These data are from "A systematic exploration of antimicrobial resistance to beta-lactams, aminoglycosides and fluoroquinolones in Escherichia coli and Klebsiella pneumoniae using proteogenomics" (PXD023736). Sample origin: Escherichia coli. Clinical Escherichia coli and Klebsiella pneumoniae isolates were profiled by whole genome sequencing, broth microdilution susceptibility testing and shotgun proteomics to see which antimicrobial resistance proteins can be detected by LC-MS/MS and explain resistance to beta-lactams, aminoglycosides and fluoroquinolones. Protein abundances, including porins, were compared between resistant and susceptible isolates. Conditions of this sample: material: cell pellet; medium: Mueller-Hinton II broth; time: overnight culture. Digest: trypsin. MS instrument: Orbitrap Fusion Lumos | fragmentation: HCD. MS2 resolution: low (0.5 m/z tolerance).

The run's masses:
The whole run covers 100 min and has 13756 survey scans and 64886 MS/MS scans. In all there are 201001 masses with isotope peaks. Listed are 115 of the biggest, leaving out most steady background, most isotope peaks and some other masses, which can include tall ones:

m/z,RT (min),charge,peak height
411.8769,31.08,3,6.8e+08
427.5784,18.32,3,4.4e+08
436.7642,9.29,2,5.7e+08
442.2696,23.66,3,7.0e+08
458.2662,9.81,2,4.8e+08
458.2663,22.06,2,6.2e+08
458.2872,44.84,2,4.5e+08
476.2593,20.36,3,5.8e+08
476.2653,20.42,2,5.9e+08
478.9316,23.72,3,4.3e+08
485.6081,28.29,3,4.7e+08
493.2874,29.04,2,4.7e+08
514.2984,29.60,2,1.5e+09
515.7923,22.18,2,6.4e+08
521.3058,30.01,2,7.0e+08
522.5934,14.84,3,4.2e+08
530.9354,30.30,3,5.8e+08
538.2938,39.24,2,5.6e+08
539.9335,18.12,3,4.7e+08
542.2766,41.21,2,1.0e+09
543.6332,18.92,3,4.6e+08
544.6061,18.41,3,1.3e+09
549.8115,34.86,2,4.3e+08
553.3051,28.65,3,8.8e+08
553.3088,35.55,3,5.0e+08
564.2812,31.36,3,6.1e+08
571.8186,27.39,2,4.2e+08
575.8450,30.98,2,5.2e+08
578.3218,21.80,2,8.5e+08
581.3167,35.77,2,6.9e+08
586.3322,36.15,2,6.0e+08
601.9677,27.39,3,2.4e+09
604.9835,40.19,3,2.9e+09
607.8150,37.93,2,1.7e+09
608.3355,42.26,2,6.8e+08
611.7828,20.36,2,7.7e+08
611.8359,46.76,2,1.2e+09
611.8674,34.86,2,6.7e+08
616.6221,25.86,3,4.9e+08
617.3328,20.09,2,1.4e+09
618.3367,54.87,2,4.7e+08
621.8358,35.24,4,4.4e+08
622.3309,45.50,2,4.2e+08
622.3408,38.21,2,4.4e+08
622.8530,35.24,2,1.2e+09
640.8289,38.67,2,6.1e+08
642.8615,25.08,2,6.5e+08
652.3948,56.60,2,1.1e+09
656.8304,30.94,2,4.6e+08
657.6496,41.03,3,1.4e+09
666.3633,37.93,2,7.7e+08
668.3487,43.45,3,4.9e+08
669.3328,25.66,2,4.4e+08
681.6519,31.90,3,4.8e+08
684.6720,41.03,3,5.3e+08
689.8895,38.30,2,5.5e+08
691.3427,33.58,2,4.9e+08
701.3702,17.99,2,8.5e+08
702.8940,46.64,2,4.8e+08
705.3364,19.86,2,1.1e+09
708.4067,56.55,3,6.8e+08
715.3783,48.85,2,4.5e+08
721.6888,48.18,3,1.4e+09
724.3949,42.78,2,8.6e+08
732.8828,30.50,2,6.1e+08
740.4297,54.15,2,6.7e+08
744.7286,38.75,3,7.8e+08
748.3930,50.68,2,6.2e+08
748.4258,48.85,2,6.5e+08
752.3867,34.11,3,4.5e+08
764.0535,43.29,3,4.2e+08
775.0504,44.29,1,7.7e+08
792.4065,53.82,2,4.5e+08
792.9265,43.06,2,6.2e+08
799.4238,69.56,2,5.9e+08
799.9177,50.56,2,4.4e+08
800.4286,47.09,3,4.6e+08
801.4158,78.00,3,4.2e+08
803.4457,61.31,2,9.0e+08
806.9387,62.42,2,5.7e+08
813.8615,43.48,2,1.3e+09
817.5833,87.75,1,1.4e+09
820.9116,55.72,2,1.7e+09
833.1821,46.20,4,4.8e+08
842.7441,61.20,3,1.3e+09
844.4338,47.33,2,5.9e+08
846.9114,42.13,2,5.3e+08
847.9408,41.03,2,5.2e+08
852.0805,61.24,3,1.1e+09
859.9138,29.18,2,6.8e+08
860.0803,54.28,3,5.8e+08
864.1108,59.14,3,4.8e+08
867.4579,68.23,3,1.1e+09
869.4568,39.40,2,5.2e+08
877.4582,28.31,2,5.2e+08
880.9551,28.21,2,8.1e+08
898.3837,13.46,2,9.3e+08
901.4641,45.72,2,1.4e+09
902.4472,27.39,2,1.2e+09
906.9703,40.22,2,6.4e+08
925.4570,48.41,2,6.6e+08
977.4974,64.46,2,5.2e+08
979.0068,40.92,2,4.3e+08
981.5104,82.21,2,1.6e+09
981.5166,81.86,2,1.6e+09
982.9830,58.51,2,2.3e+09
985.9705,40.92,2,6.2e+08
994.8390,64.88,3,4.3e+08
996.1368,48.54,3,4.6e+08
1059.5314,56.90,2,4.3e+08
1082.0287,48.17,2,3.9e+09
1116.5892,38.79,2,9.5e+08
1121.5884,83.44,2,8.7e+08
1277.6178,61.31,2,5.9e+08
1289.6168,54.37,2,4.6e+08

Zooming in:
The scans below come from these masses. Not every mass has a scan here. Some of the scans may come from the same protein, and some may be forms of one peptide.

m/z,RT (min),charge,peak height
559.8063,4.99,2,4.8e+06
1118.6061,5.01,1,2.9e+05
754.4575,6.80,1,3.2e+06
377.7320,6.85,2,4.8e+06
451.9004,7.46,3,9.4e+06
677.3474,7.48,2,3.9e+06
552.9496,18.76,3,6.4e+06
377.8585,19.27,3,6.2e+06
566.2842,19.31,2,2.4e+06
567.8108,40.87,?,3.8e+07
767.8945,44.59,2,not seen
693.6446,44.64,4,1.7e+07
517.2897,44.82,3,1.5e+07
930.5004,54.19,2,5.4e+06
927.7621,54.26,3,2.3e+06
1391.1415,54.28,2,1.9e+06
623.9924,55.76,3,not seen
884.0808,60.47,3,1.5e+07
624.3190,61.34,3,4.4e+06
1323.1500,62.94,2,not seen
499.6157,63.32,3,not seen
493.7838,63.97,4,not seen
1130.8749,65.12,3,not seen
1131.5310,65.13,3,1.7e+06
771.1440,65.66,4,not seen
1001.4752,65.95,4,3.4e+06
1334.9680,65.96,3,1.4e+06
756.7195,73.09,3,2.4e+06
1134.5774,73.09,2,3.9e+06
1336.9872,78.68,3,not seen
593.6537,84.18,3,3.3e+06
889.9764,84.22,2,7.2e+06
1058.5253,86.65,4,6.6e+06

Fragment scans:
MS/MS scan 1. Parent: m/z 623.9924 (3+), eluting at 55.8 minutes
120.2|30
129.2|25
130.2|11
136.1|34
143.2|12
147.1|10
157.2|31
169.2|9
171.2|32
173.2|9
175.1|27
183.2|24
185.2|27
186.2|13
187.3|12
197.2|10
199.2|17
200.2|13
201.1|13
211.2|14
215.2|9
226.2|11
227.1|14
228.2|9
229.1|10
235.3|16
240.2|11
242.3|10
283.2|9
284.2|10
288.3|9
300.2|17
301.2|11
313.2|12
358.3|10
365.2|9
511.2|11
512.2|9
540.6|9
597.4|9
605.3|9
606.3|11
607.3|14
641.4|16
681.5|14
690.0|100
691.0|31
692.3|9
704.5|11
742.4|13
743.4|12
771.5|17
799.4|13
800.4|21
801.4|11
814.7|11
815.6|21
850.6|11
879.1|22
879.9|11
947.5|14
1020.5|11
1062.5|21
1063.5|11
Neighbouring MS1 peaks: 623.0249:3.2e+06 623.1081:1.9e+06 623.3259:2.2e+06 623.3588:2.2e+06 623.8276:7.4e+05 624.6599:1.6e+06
Assigned peaks:
ion	m/z
imm(F)	120.2
imm(Y)	136.1
a2	143.2
y1-18	157.2
b2	171.2
y1	175.1
b3	242.3
y2-18 or y4(2+)	313.2
y4-18	607.3
y11(2+)	641.4
y12(2+)	690.0
y13(2+)	771.5
y15(2+)	850.6
y16(2+)	879.1
Suggested sequence: LGASYPSNGGIIDFFRR
Reliability: 0.99
Other possibilities: -

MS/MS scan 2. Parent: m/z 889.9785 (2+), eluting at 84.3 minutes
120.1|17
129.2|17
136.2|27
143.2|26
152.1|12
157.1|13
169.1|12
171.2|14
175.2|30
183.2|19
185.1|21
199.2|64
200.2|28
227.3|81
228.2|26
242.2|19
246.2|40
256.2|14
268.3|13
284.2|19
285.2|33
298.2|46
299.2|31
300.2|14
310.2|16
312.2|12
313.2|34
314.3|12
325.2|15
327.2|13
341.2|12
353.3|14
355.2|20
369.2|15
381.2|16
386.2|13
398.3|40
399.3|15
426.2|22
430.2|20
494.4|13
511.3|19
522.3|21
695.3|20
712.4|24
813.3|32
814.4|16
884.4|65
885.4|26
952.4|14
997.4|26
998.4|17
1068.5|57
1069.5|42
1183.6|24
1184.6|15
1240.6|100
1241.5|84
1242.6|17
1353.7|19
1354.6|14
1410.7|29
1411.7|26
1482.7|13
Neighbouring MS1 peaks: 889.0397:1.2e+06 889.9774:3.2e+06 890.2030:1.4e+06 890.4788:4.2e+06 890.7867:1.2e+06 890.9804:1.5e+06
Assigned peaks:
ion	m/z
imm(F)	120.1
y1-18	157.1
y1	175.2
a2	199.2
b2	227.3
y2	246.2
b3	298.2
a4	341.2
b4	369.2
a5	398.3
b5	426.2
a6	511.3
y4	522.3
y5-17	695.3
y5	712.4
y6	813.3
y6 13C	814.4
y7	884.4
y7 13C	885.4
y8	997.4
y8 13C	998.4
y9	1068.5
y9 13C	1069.5
y10	1183.6
y10 13C	1184.6
y11	1240.6
y11 13C	1241.5
y12	1353.7
y12 13C	1354.6
y13	1410.7
y13 13C	1411.7
Suggested sequence: LLAAGIGDALATW[+3.9949]FEAR
Reliability: 0.90
Other possibilities: -

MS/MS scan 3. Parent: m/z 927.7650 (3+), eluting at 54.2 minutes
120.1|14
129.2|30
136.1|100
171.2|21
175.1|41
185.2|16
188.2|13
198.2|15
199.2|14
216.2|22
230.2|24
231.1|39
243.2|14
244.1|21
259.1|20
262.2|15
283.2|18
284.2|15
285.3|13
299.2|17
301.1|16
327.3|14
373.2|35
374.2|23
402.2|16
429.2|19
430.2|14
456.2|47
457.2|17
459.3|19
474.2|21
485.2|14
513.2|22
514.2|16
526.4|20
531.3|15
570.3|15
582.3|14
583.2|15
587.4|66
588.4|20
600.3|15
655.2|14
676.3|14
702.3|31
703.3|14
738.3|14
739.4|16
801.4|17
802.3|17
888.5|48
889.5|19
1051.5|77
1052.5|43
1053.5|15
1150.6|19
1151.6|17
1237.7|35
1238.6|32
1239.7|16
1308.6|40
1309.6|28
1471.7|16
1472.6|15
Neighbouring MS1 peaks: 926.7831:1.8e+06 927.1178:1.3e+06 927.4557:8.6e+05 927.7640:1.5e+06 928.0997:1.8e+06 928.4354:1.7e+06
Assigned peaks:
ion	m/z
imm(F)	120.1
imm(Y)	136.1
y1	175.1
y4(2+)	230.2
a2	231.1
b2	259.1
b3	373.2
y3	402.2
b4-18	456.2
y4	459.3
b4	474.2
b5-18	513.2
y9(2+)	526.4
b5	531.3
y5-17	570.3
y5	587.4
y5 13C	588.4
b6-18	600.3
y6	702.3
y6 13C	703.3
y7	801.4
y8	888.5
y8 13C	889.5
y9	1051.5
y9 13C	1052.5
y10	1150.6
y10 13C	1151.6
y11	1237.7
y11 13C	1238.6
y12	1308.6
y12 13C	1309.6
y13	1471.7
y13 13C	1472.6
Suggested sequence: [-17.0265]-QFNTGSQTADNYYASVYSVDQGVKR
Reliability: 0.99
Other possibilities: -

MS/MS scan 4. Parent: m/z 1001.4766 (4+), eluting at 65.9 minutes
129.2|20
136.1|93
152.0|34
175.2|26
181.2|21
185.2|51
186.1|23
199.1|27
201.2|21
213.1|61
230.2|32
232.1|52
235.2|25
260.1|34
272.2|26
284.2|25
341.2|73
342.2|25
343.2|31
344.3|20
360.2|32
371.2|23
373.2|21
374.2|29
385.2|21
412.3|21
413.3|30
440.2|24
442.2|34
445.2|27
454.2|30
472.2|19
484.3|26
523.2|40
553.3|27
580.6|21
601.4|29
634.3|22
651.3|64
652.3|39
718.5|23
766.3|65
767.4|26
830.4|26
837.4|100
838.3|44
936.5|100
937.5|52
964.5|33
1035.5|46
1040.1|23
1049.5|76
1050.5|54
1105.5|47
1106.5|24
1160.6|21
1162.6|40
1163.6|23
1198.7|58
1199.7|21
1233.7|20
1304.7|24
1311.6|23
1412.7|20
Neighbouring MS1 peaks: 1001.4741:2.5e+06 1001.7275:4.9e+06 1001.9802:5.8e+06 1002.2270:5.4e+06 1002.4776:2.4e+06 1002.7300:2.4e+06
Assigned peaks:
ion	m/z
imm(Y)	136.1
y2(2+)	152.0
y1	175.2
a2	185.2
b2	213.1
b3	284.2
y3	360.2
a4	385.2
b4	413.3
b5	484.3
y4	523.2
y5-17	634.3
y5	651.3
y6	766.3
y6 13C	767.4
y7	837.4
y7 13C	838.3
y8	936.5
y8 13C	937.5
y19(2+) or b21-18(2+)	1040.1
y9	1049.5
y9 13C	1050.5
y10	1162.6
y10 13C	1163.6
y11	1233.7
y12	1304.7
Suggested sequence: IVAEAAC[+57.0215]AEGETIHNM[+15.9949]PGGATPDQVYAALLVADQYGQR
Reliability: 0.90
Other possibilities: -

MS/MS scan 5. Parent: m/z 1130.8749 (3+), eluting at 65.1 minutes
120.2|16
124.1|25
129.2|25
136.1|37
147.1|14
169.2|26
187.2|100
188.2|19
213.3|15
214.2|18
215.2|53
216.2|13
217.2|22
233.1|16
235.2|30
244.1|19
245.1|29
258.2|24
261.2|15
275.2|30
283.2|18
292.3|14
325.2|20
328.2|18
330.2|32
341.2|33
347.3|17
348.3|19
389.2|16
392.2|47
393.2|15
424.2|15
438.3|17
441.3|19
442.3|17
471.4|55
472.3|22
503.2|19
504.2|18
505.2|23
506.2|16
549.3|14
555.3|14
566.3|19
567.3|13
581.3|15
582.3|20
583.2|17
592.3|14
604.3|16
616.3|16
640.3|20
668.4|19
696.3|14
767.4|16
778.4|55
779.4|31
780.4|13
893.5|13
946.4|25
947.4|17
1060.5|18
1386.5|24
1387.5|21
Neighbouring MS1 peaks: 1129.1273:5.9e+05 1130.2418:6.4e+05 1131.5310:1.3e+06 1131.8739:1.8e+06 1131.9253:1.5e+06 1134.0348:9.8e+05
Assigned peaks:
ion	m/z
imm(Y)	136.1
y1	147.1
a2	187.2
b2	215.2
y2-17	258.2
y2	275.2
b3	330.2
y5(2+)	341.2
y3	438.3
b4-17	441.3
y4-17	549.3
b5	555.3
y4	566.3
y17(3+)	640.3
y6	778.4
y6 13C	779.4
y8	946.4
y8 13C	947.4
y9	1060.5
y12	1386.5
y12 13C	1387.5
Suggested sequence: TLDQPFM[+15.9949]LYLAYNAPHLPNDNPAPDQYQK
Reliability: 0.90
Other possibilities: -

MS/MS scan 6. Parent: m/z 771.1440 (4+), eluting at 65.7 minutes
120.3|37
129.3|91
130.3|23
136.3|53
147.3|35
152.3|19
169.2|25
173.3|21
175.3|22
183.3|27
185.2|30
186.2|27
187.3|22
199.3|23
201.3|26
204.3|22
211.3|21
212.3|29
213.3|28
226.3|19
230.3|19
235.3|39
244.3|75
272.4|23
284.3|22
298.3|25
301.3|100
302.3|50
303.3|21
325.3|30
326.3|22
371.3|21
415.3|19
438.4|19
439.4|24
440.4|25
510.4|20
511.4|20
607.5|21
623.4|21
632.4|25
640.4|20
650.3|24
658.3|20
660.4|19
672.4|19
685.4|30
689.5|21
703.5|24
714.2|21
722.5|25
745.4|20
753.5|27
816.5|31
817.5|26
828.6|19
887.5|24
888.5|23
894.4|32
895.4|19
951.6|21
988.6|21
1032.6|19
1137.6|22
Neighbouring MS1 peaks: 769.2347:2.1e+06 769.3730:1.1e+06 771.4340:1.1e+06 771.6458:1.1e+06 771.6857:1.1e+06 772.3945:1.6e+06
Assigned peaks:
ion	m/z
imm(F)	120.3
y1-18	129.3
imm(Y)	136.3
y1	147.3
b2-17	169.2
b4(2+)	199.3
y2-18	226.3
y2	244.3
b5	510.4
b6	623.4
y6-18	632.4
y6	650.3
b13(2+)	714.2
b7	722.5
y15(2+)	828.6
y10	1137.6
Suggested sequence: GKPNIIVLTM[+15.9949]DDLGYGQLPFDKGSFDPK
Reliability: 0.90
Other possibilities: -

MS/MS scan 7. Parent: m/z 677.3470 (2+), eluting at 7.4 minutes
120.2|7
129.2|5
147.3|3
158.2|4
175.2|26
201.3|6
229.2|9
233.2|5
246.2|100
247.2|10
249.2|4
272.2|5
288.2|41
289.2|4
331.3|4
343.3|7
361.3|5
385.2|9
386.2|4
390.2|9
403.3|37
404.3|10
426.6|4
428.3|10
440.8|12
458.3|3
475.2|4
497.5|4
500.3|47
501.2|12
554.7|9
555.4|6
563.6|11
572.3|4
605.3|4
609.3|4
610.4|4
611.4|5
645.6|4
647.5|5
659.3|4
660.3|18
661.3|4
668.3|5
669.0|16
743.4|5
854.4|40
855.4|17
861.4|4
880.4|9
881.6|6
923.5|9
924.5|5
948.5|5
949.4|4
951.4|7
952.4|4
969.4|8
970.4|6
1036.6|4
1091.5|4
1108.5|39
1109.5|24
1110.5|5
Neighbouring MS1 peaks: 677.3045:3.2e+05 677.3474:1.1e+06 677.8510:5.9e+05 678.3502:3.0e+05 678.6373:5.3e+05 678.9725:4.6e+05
Assigned peaks:
ion	m/z
y1-17	158.2
y1	175.2
a2	201.3
b2 or y2-17	229.2
y2	246.2
y3-18	343.3
y3	361.3
b3	385.2
y7-18(2+)	390.2
b8(2+)	440.8
b4	500.3
b4 13C	501.2
y10(2+)	563.6
y5	611.4
b7	743.4
y8	854.4
y8 13C	855.4
b8	880.4
b8 13C	881.6
y9-18	951.4
y9	969.4
y9 13C	970.4
b10-17	1091.5
b10	1108.5
b10 13C	1109.5
Suggested sequence: VERN[+0.9840]GSVHIDAR
Reliability: 0.98
Other possibilities: -

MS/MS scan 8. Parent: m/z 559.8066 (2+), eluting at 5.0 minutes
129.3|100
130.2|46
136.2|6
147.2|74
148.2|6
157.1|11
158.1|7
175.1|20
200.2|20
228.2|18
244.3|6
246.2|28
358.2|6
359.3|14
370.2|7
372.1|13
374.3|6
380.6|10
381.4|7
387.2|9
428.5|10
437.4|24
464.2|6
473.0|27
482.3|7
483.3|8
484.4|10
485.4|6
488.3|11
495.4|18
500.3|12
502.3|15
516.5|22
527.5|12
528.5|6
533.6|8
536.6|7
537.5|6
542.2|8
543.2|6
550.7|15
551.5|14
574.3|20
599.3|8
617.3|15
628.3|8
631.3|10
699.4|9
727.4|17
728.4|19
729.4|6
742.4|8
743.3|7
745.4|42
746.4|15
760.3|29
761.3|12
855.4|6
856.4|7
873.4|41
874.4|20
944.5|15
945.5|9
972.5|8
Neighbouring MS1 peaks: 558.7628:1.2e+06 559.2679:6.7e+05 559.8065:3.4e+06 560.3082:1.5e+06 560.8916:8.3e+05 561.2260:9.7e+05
Assigned peaks:
ion	m/z
y1-18	129.3
y1 or a2	147.2
b2-18	157.1
b2	175.1
b3-18 or y2-18	228.2
y2	246.2
y3	359.3
b4	374.3
y7(2+) or b8(2+)	437.4
y8(2+)	473.0
b5-18	484.4
y4	488.3
b5	502.3
y9(2+)	516.5
p-18(2+)	550.7
y5-18	599.3
y5	617.3
b6	631.3
y6-18	727.4
y6-17	728.4
y6-17 13C	729.4
b7-18	742.4
y6	745.4
y6 13C	746.4
b7	760.3
b7 13C	761.3
y7 or b8	873.4
y8	944.5
y8 13C	945.5
b9	972.5
Suggested sequence: SSAKQEELVK
Reliability: 0.99
Other possibilities: -

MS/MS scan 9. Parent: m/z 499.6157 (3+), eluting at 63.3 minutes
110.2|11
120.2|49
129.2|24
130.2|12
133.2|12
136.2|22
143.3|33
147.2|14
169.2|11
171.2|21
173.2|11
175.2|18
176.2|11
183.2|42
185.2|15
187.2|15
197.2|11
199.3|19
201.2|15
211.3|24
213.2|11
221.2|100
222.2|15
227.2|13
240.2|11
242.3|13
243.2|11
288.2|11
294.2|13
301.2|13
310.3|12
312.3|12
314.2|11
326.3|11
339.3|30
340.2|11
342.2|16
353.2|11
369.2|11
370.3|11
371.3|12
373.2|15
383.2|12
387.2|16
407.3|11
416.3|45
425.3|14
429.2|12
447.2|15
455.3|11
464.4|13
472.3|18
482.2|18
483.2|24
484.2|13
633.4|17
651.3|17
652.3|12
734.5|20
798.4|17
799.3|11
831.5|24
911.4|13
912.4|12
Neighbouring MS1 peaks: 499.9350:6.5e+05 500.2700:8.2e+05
Assigned peaks: none made
Suggested sequence: not identified

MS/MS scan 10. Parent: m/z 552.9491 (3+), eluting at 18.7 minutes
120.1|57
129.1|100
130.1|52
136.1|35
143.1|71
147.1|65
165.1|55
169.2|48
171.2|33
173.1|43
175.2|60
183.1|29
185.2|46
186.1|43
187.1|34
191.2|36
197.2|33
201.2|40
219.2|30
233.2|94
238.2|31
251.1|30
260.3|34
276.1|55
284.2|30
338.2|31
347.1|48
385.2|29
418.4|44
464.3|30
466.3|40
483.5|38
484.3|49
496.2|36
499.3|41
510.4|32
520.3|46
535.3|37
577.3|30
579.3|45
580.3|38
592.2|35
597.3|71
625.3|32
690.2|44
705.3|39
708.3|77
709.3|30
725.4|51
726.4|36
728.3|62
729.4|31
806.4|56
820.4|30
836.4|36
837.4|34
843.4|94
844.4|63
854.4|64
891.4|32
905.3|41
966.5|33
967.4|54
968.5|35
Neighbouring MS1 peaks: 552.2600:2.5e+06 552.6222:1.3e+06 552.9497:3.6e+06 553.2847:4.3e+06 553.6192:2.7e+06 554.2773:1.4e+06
Assigned peaks:
ion	m/z
a1	120.1
y1	147.1
y2	260.3
b2	276.1
b3	347.1
y10(3+)	385.2
b9(2+)	466.3
y8(2+)	484.3
y4	510.4
y10(2+)	577.3
y5	597.3
b7	690.2
y7	854.4
y8	967.4
y8 13C	968.5
Suggested sequence: M[+15.9949]QAASGQLQQ[+0.9840]SHLLK
Reliability: 0.70
Other possibilities: M[+15.9949]QAASGQLQ[+0.9840]QSHLLK, 0.30

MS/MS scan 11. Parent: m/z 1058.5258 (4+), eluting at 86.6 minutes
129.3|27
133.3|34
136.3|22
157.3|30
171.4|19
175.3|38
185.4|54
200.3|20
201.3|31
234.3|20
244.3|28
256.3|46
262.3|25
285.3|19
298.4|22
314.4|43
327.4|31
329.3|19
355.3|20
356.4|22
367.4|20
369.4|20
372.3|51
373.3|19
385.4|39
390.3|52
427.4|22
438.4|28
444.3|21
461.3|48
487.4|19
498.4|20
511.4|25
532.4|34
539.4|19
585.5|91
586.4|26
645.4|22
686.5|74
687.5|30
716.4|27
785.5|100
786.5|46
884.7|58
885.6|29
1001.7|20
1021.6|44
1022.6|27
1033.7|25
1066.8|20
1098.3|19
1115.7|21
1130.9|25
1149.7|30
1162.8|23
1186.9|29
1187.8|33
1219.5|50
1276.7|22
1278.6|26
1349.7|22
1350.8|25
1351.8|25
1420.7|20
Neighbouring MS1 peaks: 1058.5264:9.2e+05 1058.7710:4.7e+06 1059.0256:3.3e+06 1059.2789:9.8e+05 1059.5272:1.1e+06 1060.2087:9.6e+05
Assigned peaks:
ion	m/z
a1	133.3
imm(Y)	136.3
y1	175.3
b2	262.3
b3	390.3
b4-17	444.3
b4	461.3
y9(2+)	511.4
b5	532.4
y5	585.5
y5 13C	586.4
b6	645.4
y6	686.5
y6 13C	687.5
b7	716.4
y7	785.5
y7 13C	786.5
y8	884.7
y8 13C	885.6
y9	1021.6
y9 13C	1022.6
y19(2+)	1033.7
y20(2+)	1098.3
y10	1149.7
y21(2+)	1162.8
y22(2+)	1219.5
Suggested sequence: C[+57.0215]TQAALALAELC[+57.0215]YNTLLEEGEKAM[+15.9949]LAAEQHVVTPALER at M+1
Reliability: 0.65
Other possibilities: C[+57.0215]TQAALALAELC[+57.0215]YN[+0.9840]TLLEEGEKAM[+15.9949]LAAEQHVVTPALER, 0.30

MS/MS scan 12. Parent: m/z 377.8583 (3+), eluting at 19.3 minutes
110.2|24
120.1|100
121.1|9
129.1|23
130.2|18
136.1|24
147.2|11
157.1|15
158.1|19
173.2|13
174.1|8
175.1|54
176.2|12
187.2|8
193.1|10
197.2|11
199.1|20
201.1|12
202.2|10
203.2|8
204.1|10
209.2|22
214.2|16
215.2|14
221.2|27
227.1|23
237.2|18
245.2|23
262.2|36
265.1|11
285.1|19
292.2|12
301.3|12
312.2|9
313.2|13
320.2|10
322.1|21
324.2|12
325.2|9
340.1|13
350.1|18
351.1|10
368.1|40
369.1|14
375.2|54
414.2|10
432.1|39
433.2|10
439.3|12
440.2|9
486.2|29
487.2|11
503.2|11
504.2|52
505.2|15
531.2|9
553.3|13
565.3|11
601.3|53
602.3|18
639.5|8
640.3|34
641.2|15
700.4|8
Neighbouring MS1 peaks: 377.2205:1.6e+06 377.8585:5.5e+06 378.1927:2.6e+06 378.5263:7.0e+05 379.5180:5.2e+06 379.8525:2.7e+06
Assigned peaks:
ion	m/z
imm(F)	120.1
y1	175.1
y2	262.2
y5(2+)	301.3
y3	375.2
b3	432.1
b3 13C	433.2
y4	504.2
y4 13C	505.2
b4	531.2
y5	601.3
y5 13C	602.3
y6	700.4
Suggested sequence: FM[+15.9949]HVPELSR
Reliability: 0.90
Other possibilities: -

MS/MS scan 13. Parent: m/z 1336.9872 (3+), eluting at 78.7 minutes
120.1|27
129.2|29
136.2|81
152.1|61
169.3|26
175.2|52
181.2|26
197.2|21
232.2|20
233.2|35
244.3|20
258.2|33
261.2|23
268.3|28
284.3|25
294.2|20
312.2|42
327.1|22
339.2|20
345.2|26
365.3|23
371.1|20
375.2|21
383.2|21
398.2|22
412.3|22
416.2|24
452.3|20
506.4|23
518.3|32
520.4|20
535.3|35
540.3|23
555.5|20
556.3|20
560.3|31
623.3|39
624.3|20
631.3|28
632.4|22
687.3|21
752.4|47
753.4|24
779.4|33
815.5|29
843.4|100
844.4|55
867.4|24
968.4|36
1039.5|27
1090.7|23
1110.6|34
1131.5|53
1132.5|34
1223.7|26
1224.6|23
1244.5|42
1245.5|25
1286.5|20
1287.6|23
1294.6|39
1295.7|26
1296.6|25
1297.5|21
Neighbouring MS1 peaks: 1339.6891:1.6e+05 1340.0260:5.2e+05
Assigned peaks:
ion	m/z
imm(F)	120.1
imm(Y)	136.2
y1	175.2
b4(2+)	197.2
y5(2+)	312.2
b4-18	375.2
b10(2+)	520.4
b5	540.3
y5	623.3
y5 13C	624.3
b6	687.3
y6	752.4
y6 13C	753.4
a8	815.5
b8	843.4
b8 13C	844.4
y7	867.4
y8	968.4
b10	1039.5
b11	1110.6
y9	1131.5
y9 13C	1132.5
b12	1223.7
b12 13C	1224.6
y10	1244.5
y10 13C	1245.5
b13	1294.6
b13 13C	1295.7
Suggested sequence: ALAHFM[+15.9949]GVPVAIAPTIASTDAPC[+57.0215]SALSVIYTDEGEFDR
Reliability: 0.90
Other possibilities: -

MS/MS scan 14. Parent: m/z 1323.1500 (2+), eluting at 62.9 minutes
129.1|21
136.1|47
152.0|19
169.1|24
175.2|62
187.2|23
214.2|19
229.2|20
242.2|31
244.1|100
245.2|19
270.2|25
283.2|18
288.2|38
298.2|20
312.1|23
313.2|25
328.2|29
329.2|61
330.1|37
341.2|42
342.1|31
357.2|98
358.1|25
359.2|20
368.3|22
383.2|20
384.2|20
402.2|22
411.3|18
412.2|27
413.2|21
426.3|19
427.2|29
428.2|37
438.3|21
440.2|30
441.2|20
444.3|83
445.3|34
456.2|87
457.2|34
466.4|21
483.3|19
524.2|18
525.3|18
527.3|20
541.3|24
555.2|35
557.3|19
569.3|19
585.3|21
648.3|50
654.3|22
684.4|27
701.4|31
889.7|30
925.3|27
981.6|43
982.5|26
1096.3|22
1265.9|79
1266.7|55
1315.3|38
Assigned peaks:
ion	m/z
b2-18	169.1
y1	175.2
b2	187.2
b3	244.1
y2-18	270.2
y2	288.2
a4	329.2
b4	357.2
b4 13C	358.1
y3-18	426.3
y3-17	427.2
a5	428.2
b5-18	438.3
y3	444.3
y3 13C	445.3
b5	456.2
b5 13C	457.2
a6	527.3
y4-18	541.3
b6	555.2
b7	684.4
y15(2+)	889.7
y17(2+)	981.6
y23(2+)	1265.9
Suggested sequence: DAGLVVEIAPFGGEC[+57.0215]SQNEIDRLR
Reliability: 0.99
Other possibilities: -

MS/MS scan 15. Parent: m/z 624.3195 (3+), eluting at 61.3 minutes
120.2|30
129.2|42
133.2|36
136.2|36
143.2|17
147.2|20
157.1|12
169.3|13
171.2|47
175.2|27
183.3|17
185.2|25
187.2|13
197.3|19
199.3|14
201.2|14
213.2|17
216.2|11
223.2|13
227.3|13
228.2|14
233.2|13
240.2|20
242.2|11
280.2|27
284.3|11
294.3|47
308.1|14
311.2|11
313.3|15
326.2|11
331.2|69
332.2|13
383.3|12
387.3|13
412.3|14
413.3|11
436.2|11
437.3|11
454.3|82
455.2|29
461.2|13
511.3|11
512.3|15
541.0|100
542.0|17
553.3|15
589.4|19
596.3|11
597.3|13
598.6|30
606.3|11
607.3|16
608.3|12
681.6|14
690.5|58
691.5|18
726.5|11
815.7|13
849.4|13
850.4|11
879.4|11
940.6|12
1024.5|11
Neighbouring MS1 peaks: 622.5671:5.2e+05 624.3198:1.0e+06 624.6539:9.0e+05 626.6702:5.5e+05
Against scan 1, the neutral mass is about 0.98 Da heavier. Recurring here: that scan's b2, b3, y1, y12(2+) and y16(2+).
Assigned peaks:
ion	m/z
imm(F)	120.2
imm(Y)	136.2
a2	143.2
b2	171.2
y1	175.2
b3	242.2
b4-18	311.2
y2-18 or y4(2+)	313.3
y2	331.2
y8(2+)	512.3
y9(2+)	541.0
b6	589.4
y10(2+)	598.6
y12(2+)	690.5
y14(2+)	815.7
y16(2+)	879.4
Suggested sequence: LGASYPSN[+0.9840]GGIIDFFRR
Reliability: 0.90
Other possibilities: -

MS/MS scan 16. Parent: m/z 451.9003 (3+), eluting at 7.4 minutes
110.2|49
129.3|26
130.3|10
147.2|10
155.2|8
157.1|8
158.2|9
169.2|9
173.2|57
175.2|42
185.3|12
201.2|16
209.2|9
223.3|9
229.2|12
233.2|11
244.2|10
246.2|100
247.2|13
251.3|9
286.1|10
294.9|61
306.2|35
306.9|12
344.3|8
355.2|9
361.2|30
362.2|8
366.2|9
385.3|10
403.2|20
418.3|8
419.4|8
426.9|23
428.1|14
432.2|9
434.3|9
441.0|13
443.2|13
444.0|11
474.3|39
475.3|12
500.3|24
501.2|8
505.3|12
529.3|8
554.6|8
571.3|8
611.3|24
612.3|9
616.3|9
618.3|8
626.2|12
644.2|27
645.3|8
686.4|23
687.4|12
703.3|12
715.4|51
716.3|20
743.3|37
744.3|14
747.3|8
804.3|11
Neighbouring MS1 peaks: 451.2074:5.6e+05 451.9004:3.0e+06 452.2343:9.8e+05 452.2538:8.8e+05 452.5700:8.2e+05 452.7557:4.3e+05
Same neutral mass as scan 7, at another charge and at about the same time. The peaks in common include scan 7's b3, b4, b7, b8(2+), y1, y2, y3 and y5.
Assigned peaks:
ion	m/z
imm(H)	110.2
y1-18	157.1
y1	175.2
a2	201.2
y2	246.2
y5(2+)	306.2
y3-17	344.3
y3	361.2
y3 13C	362.2
b3	385.3
b8(2+)	441.0
y4	474.3
y4 13C	475.3
b4	500.3
b4 13C	501.2
a5	529.3
y5	611.3
y5 13C	612.3
b6	644.2
b6 13C	645.3
b7	743.3
b7 13C	744.3
Suggested sequence: VERN[+0.9840]GSVHIDAR
Reliability: 0.98
Other possibilities: -

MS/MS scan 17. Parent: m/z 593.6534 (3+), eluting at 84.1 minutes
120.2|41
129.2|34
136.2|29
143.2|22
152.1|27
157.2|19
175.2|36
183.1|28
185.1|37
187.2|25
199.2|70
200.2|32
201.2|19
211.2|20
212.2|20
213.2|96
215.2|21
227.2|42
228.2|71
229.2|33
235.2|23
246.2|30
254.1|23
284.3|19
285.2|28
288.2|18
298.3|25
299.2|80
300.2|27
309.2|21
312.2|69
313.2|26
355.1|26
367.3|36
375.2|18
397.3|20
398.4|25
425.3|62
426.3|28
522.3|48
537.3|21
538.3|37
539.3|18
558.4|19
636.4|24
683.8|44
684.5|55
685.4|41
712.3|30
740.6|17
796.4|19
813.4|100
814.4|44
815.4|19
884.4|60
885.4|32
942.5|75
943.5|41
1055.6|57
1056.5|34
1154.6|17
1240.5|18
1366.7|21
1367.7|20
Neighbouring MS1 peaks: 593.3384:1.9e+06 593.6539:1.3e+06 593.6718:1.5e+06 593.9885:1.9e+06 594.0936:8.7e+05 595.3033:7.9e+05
The same neutral mass as scan 2, at another charge and at about the same time. Recurring here: that scan's b3, y1, y2, y4, y5, y6, y7 and y11.
Assigned peaks:
ion	m/z
imm(F)	120.2
y1-18	157.2
y1	175.2
a2	199.2
b2	227.2
y2-18	228.2
y2	246.2
b3	298.3
y3	375.2
y4	522.3
y5	712.3
y6-17	796.4
y6	813.4
y6 13C	814.4
y7	884.4
y7 13C	885.4
y11	1240.5
Suggested sequence: LLAAGIGDALATW[+3.9949]FEAR
Reliability: 0.90
Other possibilities: -

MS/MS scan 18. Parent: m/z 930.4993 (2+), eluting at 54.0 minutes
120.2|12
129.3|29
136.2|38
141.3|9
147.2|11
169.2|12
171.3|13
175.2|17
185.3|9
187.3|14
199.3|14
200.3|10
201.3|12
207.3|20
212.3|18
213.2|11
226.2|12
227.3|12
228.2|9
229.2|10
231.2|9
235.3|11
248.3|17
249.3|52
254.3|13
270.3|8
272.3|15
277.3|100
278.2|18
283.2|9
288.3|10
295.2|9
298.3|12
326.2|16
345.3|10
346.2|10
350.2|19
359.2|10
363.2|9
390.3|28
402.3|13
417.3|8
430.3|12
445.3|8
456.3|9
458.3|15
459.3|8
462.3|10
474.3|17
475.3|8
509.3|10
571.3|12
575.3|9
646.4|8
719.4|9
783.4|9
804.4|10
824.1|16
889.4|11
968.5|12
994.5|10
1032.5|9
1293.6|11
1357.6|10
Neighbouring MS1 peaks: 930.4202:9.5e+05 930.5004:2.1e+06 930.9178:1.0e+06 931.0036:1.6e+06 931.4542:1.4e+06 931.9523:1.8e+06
Assigned peaks:
ion	m/z
y1	147.2
y2-17	231.2
y2	248.3
a2	249.3
b2	277.3
y3-18	345.3
y3	363.2
b3	390.3
y4-17	445.3
y4	462.3
y5	575.3
y9	1032.5
y12	1357.6
Suggested sequence: YLLLPNNPNM[+15.9949]VIVDTK
Reliability: 0.99
Other possibilities: -

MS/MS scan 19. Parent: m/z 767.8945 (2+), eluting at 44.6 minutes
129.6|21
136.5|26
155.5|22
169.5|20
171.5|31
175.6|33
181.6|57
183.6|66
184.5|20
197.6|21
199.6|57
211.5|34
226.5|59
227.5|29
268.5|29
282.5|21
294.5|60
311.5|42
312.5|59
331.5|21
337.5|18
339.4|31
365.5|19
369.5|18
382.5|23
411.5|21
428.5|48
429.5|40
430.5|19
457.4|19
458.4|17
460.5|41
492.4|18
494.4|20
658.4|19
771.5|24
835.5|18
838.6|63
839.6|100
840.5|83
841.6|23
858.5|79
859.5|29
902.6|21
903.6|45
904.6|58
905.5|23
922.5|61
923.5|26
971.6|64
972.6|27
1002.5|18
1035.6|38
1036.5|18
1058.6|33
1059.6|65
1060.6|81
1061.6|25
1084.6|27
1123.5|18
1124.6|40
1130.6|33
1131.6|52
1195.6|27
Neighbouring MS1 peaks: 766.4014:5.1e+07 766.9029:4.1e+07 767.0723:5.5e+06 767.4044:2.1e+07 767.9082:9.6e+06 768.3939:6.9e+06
Assigned peaks:
ion	m/z
y3	331.5
b4-18	369.5
y4	460.5
y7	835.5
y8	922.5
y8 13C	923.5
y9	1035.6
y9 13C	1036.5
Suggested sequence: STPTLLSLM[+15.9949]DEGVR
Reliability: 0.90
Other possibilities: -

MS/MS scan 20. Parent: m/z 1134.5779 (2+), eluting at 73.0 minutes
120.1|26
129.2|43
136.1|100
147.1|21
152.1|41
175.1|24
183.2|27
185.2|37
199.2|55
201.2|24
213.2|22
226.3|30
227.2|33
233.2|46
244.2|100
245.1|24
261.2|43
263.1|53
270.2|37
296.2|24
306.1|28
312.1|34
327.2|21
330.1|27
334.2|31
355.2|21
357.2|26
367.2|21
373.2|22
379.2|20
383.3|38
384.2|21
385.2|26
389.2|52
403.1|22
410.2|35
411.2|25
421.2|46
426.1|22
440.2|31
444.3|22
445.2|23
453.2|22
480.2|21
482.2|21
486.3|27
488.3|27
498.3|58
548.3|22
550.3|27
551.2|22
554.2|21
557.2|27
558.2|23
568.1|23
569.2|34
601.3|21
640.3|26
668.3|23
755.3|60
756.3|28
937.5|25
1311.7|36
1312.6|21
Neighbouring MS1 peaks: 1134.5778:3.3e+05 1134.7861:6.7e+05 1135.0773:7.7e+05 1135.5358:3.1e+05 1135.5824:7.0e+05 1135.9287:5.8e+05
Assigned peaks:
ion	m/z
imm(F)	120.1
y1-18	129.2
imm(Y)	136.1
y1	147.1
a2	199.2
y2-18	226.3
b2	227.2
y2	244.2
b3-18	296.2
y3	357.2
b4-18	367.2
b4	385.2
y4	444.3
y5 or y11(2+)	557.2
y13	1311.7
y13 13C	1312.6
Suggested sequence: LISAM[+15.9949]DFYPTALDAADISIPK
Reliability: 0.90
Other possibilities: -

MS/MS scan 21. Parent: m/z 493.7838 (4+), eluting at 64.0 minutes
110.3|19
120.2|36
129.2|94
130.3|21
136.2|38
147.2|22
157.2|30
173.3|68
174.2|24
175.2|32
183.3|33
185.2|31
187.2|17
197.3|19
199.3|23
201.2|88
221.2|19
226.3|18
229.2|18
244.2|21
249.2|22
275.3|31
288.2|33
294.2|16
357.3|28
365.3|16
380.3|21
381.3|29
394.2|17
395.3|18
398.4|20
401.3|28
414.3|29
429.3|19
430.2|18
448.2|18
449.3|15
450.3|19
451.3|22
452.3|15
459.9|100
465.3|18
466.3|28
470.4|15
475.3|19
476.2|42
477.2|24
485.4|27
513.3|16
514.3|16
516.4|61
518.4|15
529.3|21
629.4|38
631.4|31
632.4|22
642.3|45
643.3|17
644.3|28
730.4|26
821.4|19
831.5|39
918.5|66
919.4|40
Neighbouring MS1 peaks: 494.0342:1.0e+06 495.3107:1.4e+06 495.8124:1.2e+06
Assigned peaks:
ion	m/z
y1	147.2
a2	201.2
b2	229.2
y2	275.3
b3	357.3
y7(2+)	459.9
b4	470.4
y8(2+)	516.4
y4	518.4
y5	631.4
b6	642.3
b6 13C	643.3
y6	821.4
y7	918.5
y7 13C	919.4
Suggested sequence: DLKLDGVSLLPW[+3.9949]LQDKK
Reliability: 0.90
Other possibilities: -

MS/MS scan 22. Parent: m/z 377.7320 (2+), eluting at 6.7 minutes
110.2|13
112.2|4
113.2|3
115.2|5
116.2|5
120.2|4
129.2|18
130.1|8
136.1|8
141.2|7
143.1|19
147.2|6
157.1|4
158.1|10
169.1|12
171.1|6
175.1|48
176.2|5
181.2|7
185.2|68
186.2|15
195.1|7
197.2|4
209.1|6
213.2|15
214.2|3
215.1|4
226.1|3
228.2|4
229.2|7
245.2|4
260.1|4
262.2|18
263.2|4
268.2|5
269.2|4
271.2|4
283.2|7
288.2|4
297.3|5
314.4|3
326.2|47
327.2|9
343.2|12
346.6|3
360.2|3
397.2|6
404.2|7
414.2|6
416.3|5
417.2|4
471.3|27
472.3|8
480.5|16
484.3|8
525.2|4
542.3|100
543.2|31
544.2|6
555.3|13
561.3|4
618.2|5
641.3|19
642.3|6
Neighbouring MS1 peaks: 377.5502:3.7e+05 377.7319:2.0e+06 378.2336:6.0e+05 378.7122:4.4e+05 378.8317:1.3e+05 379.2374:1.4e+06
Assigned peaks:
ion	m/z
y1-18	157.1
y1-17	158.1
y1	175.1
a2	185.2
b2-18	195.1
b2	213.2
y2-18	228.2
y2-17	229.2
y3-17	326.2
y3	343.2
y4-17	397.2
y4	414.2
y5	471.3
y5 13C	472.3
y6-17	525.2
y6	542.3
y6 13C	543.2
y7	641.3
y7 13C	642.3
Suggested sequence: IVAGAPAR
Reliability: 0.99
Other possibilities: -

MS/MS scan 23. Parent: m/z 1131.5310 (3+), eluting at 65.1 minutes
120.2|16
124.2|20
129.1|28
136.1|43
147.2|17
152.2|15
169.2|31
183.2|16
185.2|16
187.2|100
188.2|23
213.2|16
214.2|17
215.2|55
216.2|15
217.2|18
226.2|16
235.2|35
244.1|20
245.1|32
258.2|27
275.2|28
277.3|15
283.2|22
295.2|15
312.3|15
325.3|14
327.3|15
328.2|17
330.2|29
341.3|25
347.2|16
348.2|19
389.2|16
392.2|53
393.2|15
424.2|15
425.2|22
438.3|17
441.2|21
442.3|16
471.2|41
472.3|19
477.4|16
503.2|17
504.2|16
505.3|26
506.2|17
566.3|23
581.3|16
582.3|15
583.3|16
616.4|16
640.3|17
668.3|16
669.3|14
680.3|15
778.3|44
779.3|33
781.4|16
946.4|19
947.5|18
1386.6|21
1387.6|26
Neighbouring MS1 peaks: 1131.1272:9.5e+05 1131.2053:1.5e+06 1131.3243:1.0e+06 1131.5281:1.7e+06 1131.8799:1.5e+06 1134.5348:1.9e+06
Assigned peaks:
ion	m/z
imm(F)	120.2
y1-18	129.1
imm(Y)	136.1
y1	147.2
a2	187.2
b2	215.2
y2-17	258.2
y2	275.2
b3-18	312.3
b3	330.2
y5(2+)	341.3
y7(2+)	425.2
y3	438.3
b4-18	441.2
y4	566.3
y17(3+)	640.3
y6	778.3
y8 or b8-17	946.4
y12	1386.6
Suggested sequence: TLDQ[+0.9840]PFM[+15.9949]LYLAYNAPHLPNDNPAPDQYQK at M+1
Reliability: 0.25
Other possibilities: TLDQPFM[+15.9949]LYLAYNAPHLPN[+0.9840]DNPAPDQYQK at M+1, 0.20; TLDQPFM[+15.9949]LYLAYN[+0.9840]APHLPNDNPAPDQYQK at M+1, 0.20; TLDQPFM[+15.9949]LYLAYNAPHLPNDN[+0.9840]PAPDQYQK at M+1, 0.20

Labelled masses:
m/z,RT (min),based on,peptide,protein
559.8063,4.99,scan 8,SSAKQEELVK,argR
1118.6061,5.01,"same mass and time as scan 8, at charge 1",SSAKQEELVK,argR
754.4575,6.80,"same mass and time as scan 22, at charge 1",IVAGAPAR,gldA
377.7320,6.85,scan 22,IVAGAPAR,gldA
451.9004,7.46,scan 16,VERN[+0.9840]GSVHIDAR,murA
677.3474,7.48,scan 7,VERN[+0.9840]GSVHIDAR,murA
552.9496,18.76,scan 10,M[+15.9949]QAASGQLQQ[+0.9840]SHLLK (site uncertain),rpmC
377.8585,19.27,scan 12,FM[+15.9949]HVPELSR,murA
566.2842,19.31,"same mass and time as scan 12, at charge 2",FM[+15.9949]HVPELSR,murA
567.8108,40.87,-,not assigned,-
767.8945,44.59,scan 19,STPTLLSLM[+15.9949]DEGVR,ydeN
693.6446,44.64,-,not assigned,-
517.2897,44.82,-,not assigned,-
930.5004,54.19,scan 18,YLLLPNNPNM[+15.9949]VIVDTK,gldA
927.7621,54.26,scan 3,[-17.0265]-QFNTGSQTADNYYASVYSVDQGVKR,ydeN
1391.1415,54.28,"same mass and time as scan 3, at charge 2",[-17.0265]-QFNTGSQTADNYYASVYSVDQGVKR,ydeN
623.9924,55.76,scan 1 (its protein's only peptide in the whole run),LGASYPSNGGIIDFFRR,ybaT (rests on one peptide)
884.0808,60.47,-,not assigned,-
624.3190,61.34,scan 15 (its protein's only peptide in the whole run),LGASYPSN[+0.9840]GGIIDFFRR,ybaT (rests on one peptide)
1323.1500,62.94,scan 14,DAGLVVEIAPFGGEC[+57.0215]SQNEIDRLR,gldA
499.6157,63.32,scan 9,not assigned,-
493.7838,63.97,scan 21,DLKLDGVSLLPW[+3.9949]LQDKK,ydeN
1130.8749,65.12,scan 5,TLDQPFM[+15.9949]LYLAYNAPHLPNDNPAPDQYQK,ydeN
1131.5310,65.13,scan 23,TLDQ[+0.9840]PFM[+15.9949]LYLAYNAPHLPNDNPAPDQYQK at M+1 (uncertain),ydeN
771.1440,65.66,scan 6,GKPNIIVLTM[+15.9949]DDLGYGQLPFDKGSFDPK,ydeN
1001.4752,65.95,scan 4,IVAEAAC[+57.0215]AEGETIHNM[+15.9949]PGGATPDQVYAALLVADQYGQR,gldA
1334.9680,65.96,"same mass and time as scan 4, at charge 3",IVAEAAC[+57.0215]AEGETIHNM[+15.9949]PGGATPDQVYAALLVADQYGQR,gldA
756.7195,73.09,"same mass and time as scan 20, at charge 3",LISAM[+15.9949]DFYPTALDAADISIPK,ydeN
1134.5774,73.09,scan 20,LISAM[+15.9949]DFYPTALDAADISIPK,ydeN
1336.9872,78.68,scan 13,ALAHFM[+15.9949]GVPVAIAPTIASTDAPC[+57.0215]SALSVIYTDEGEFDR,gldA
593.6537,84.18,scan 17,LLAAGIGDALATW[+3.9949]FEAR,gldA
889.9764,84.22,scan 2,LLAAGIGDALATW[+3.9949]FEAR,gldA
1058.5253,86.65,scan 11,C[+57.0215]TQAALALAELC[+57.0215]YNTLLEEGEKAM[+15.9949]LAAEQHVVTPALER at M+1 (uncertain),gldA

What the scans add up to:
- Scans 2, 4, 11, 13, 14, 17, 18 and 22: 7 peptides of Glycerol dehydrogenase (gldA, P0A9S5). These scans cover residues 54-77, 102-180, 195-232 and 324-361 of its 367 residues.
- Scans 3, 5, 6, 19, 20, 21 and 23: 6 peptides of Uncharacterized sulfatase YdeN (ydeN, P77318). These scans cover residues 56-83, 108-121, 271-324 and 392-429 of its 560 residues.
- Scans 7, 12 and 16: 2 peptides of UDP-N-acetylglucosamine 1-carboxyvinyltransferase (murA, Q8X9J9). These scans cover residues 64-75 and 332-340 of its 419 residues.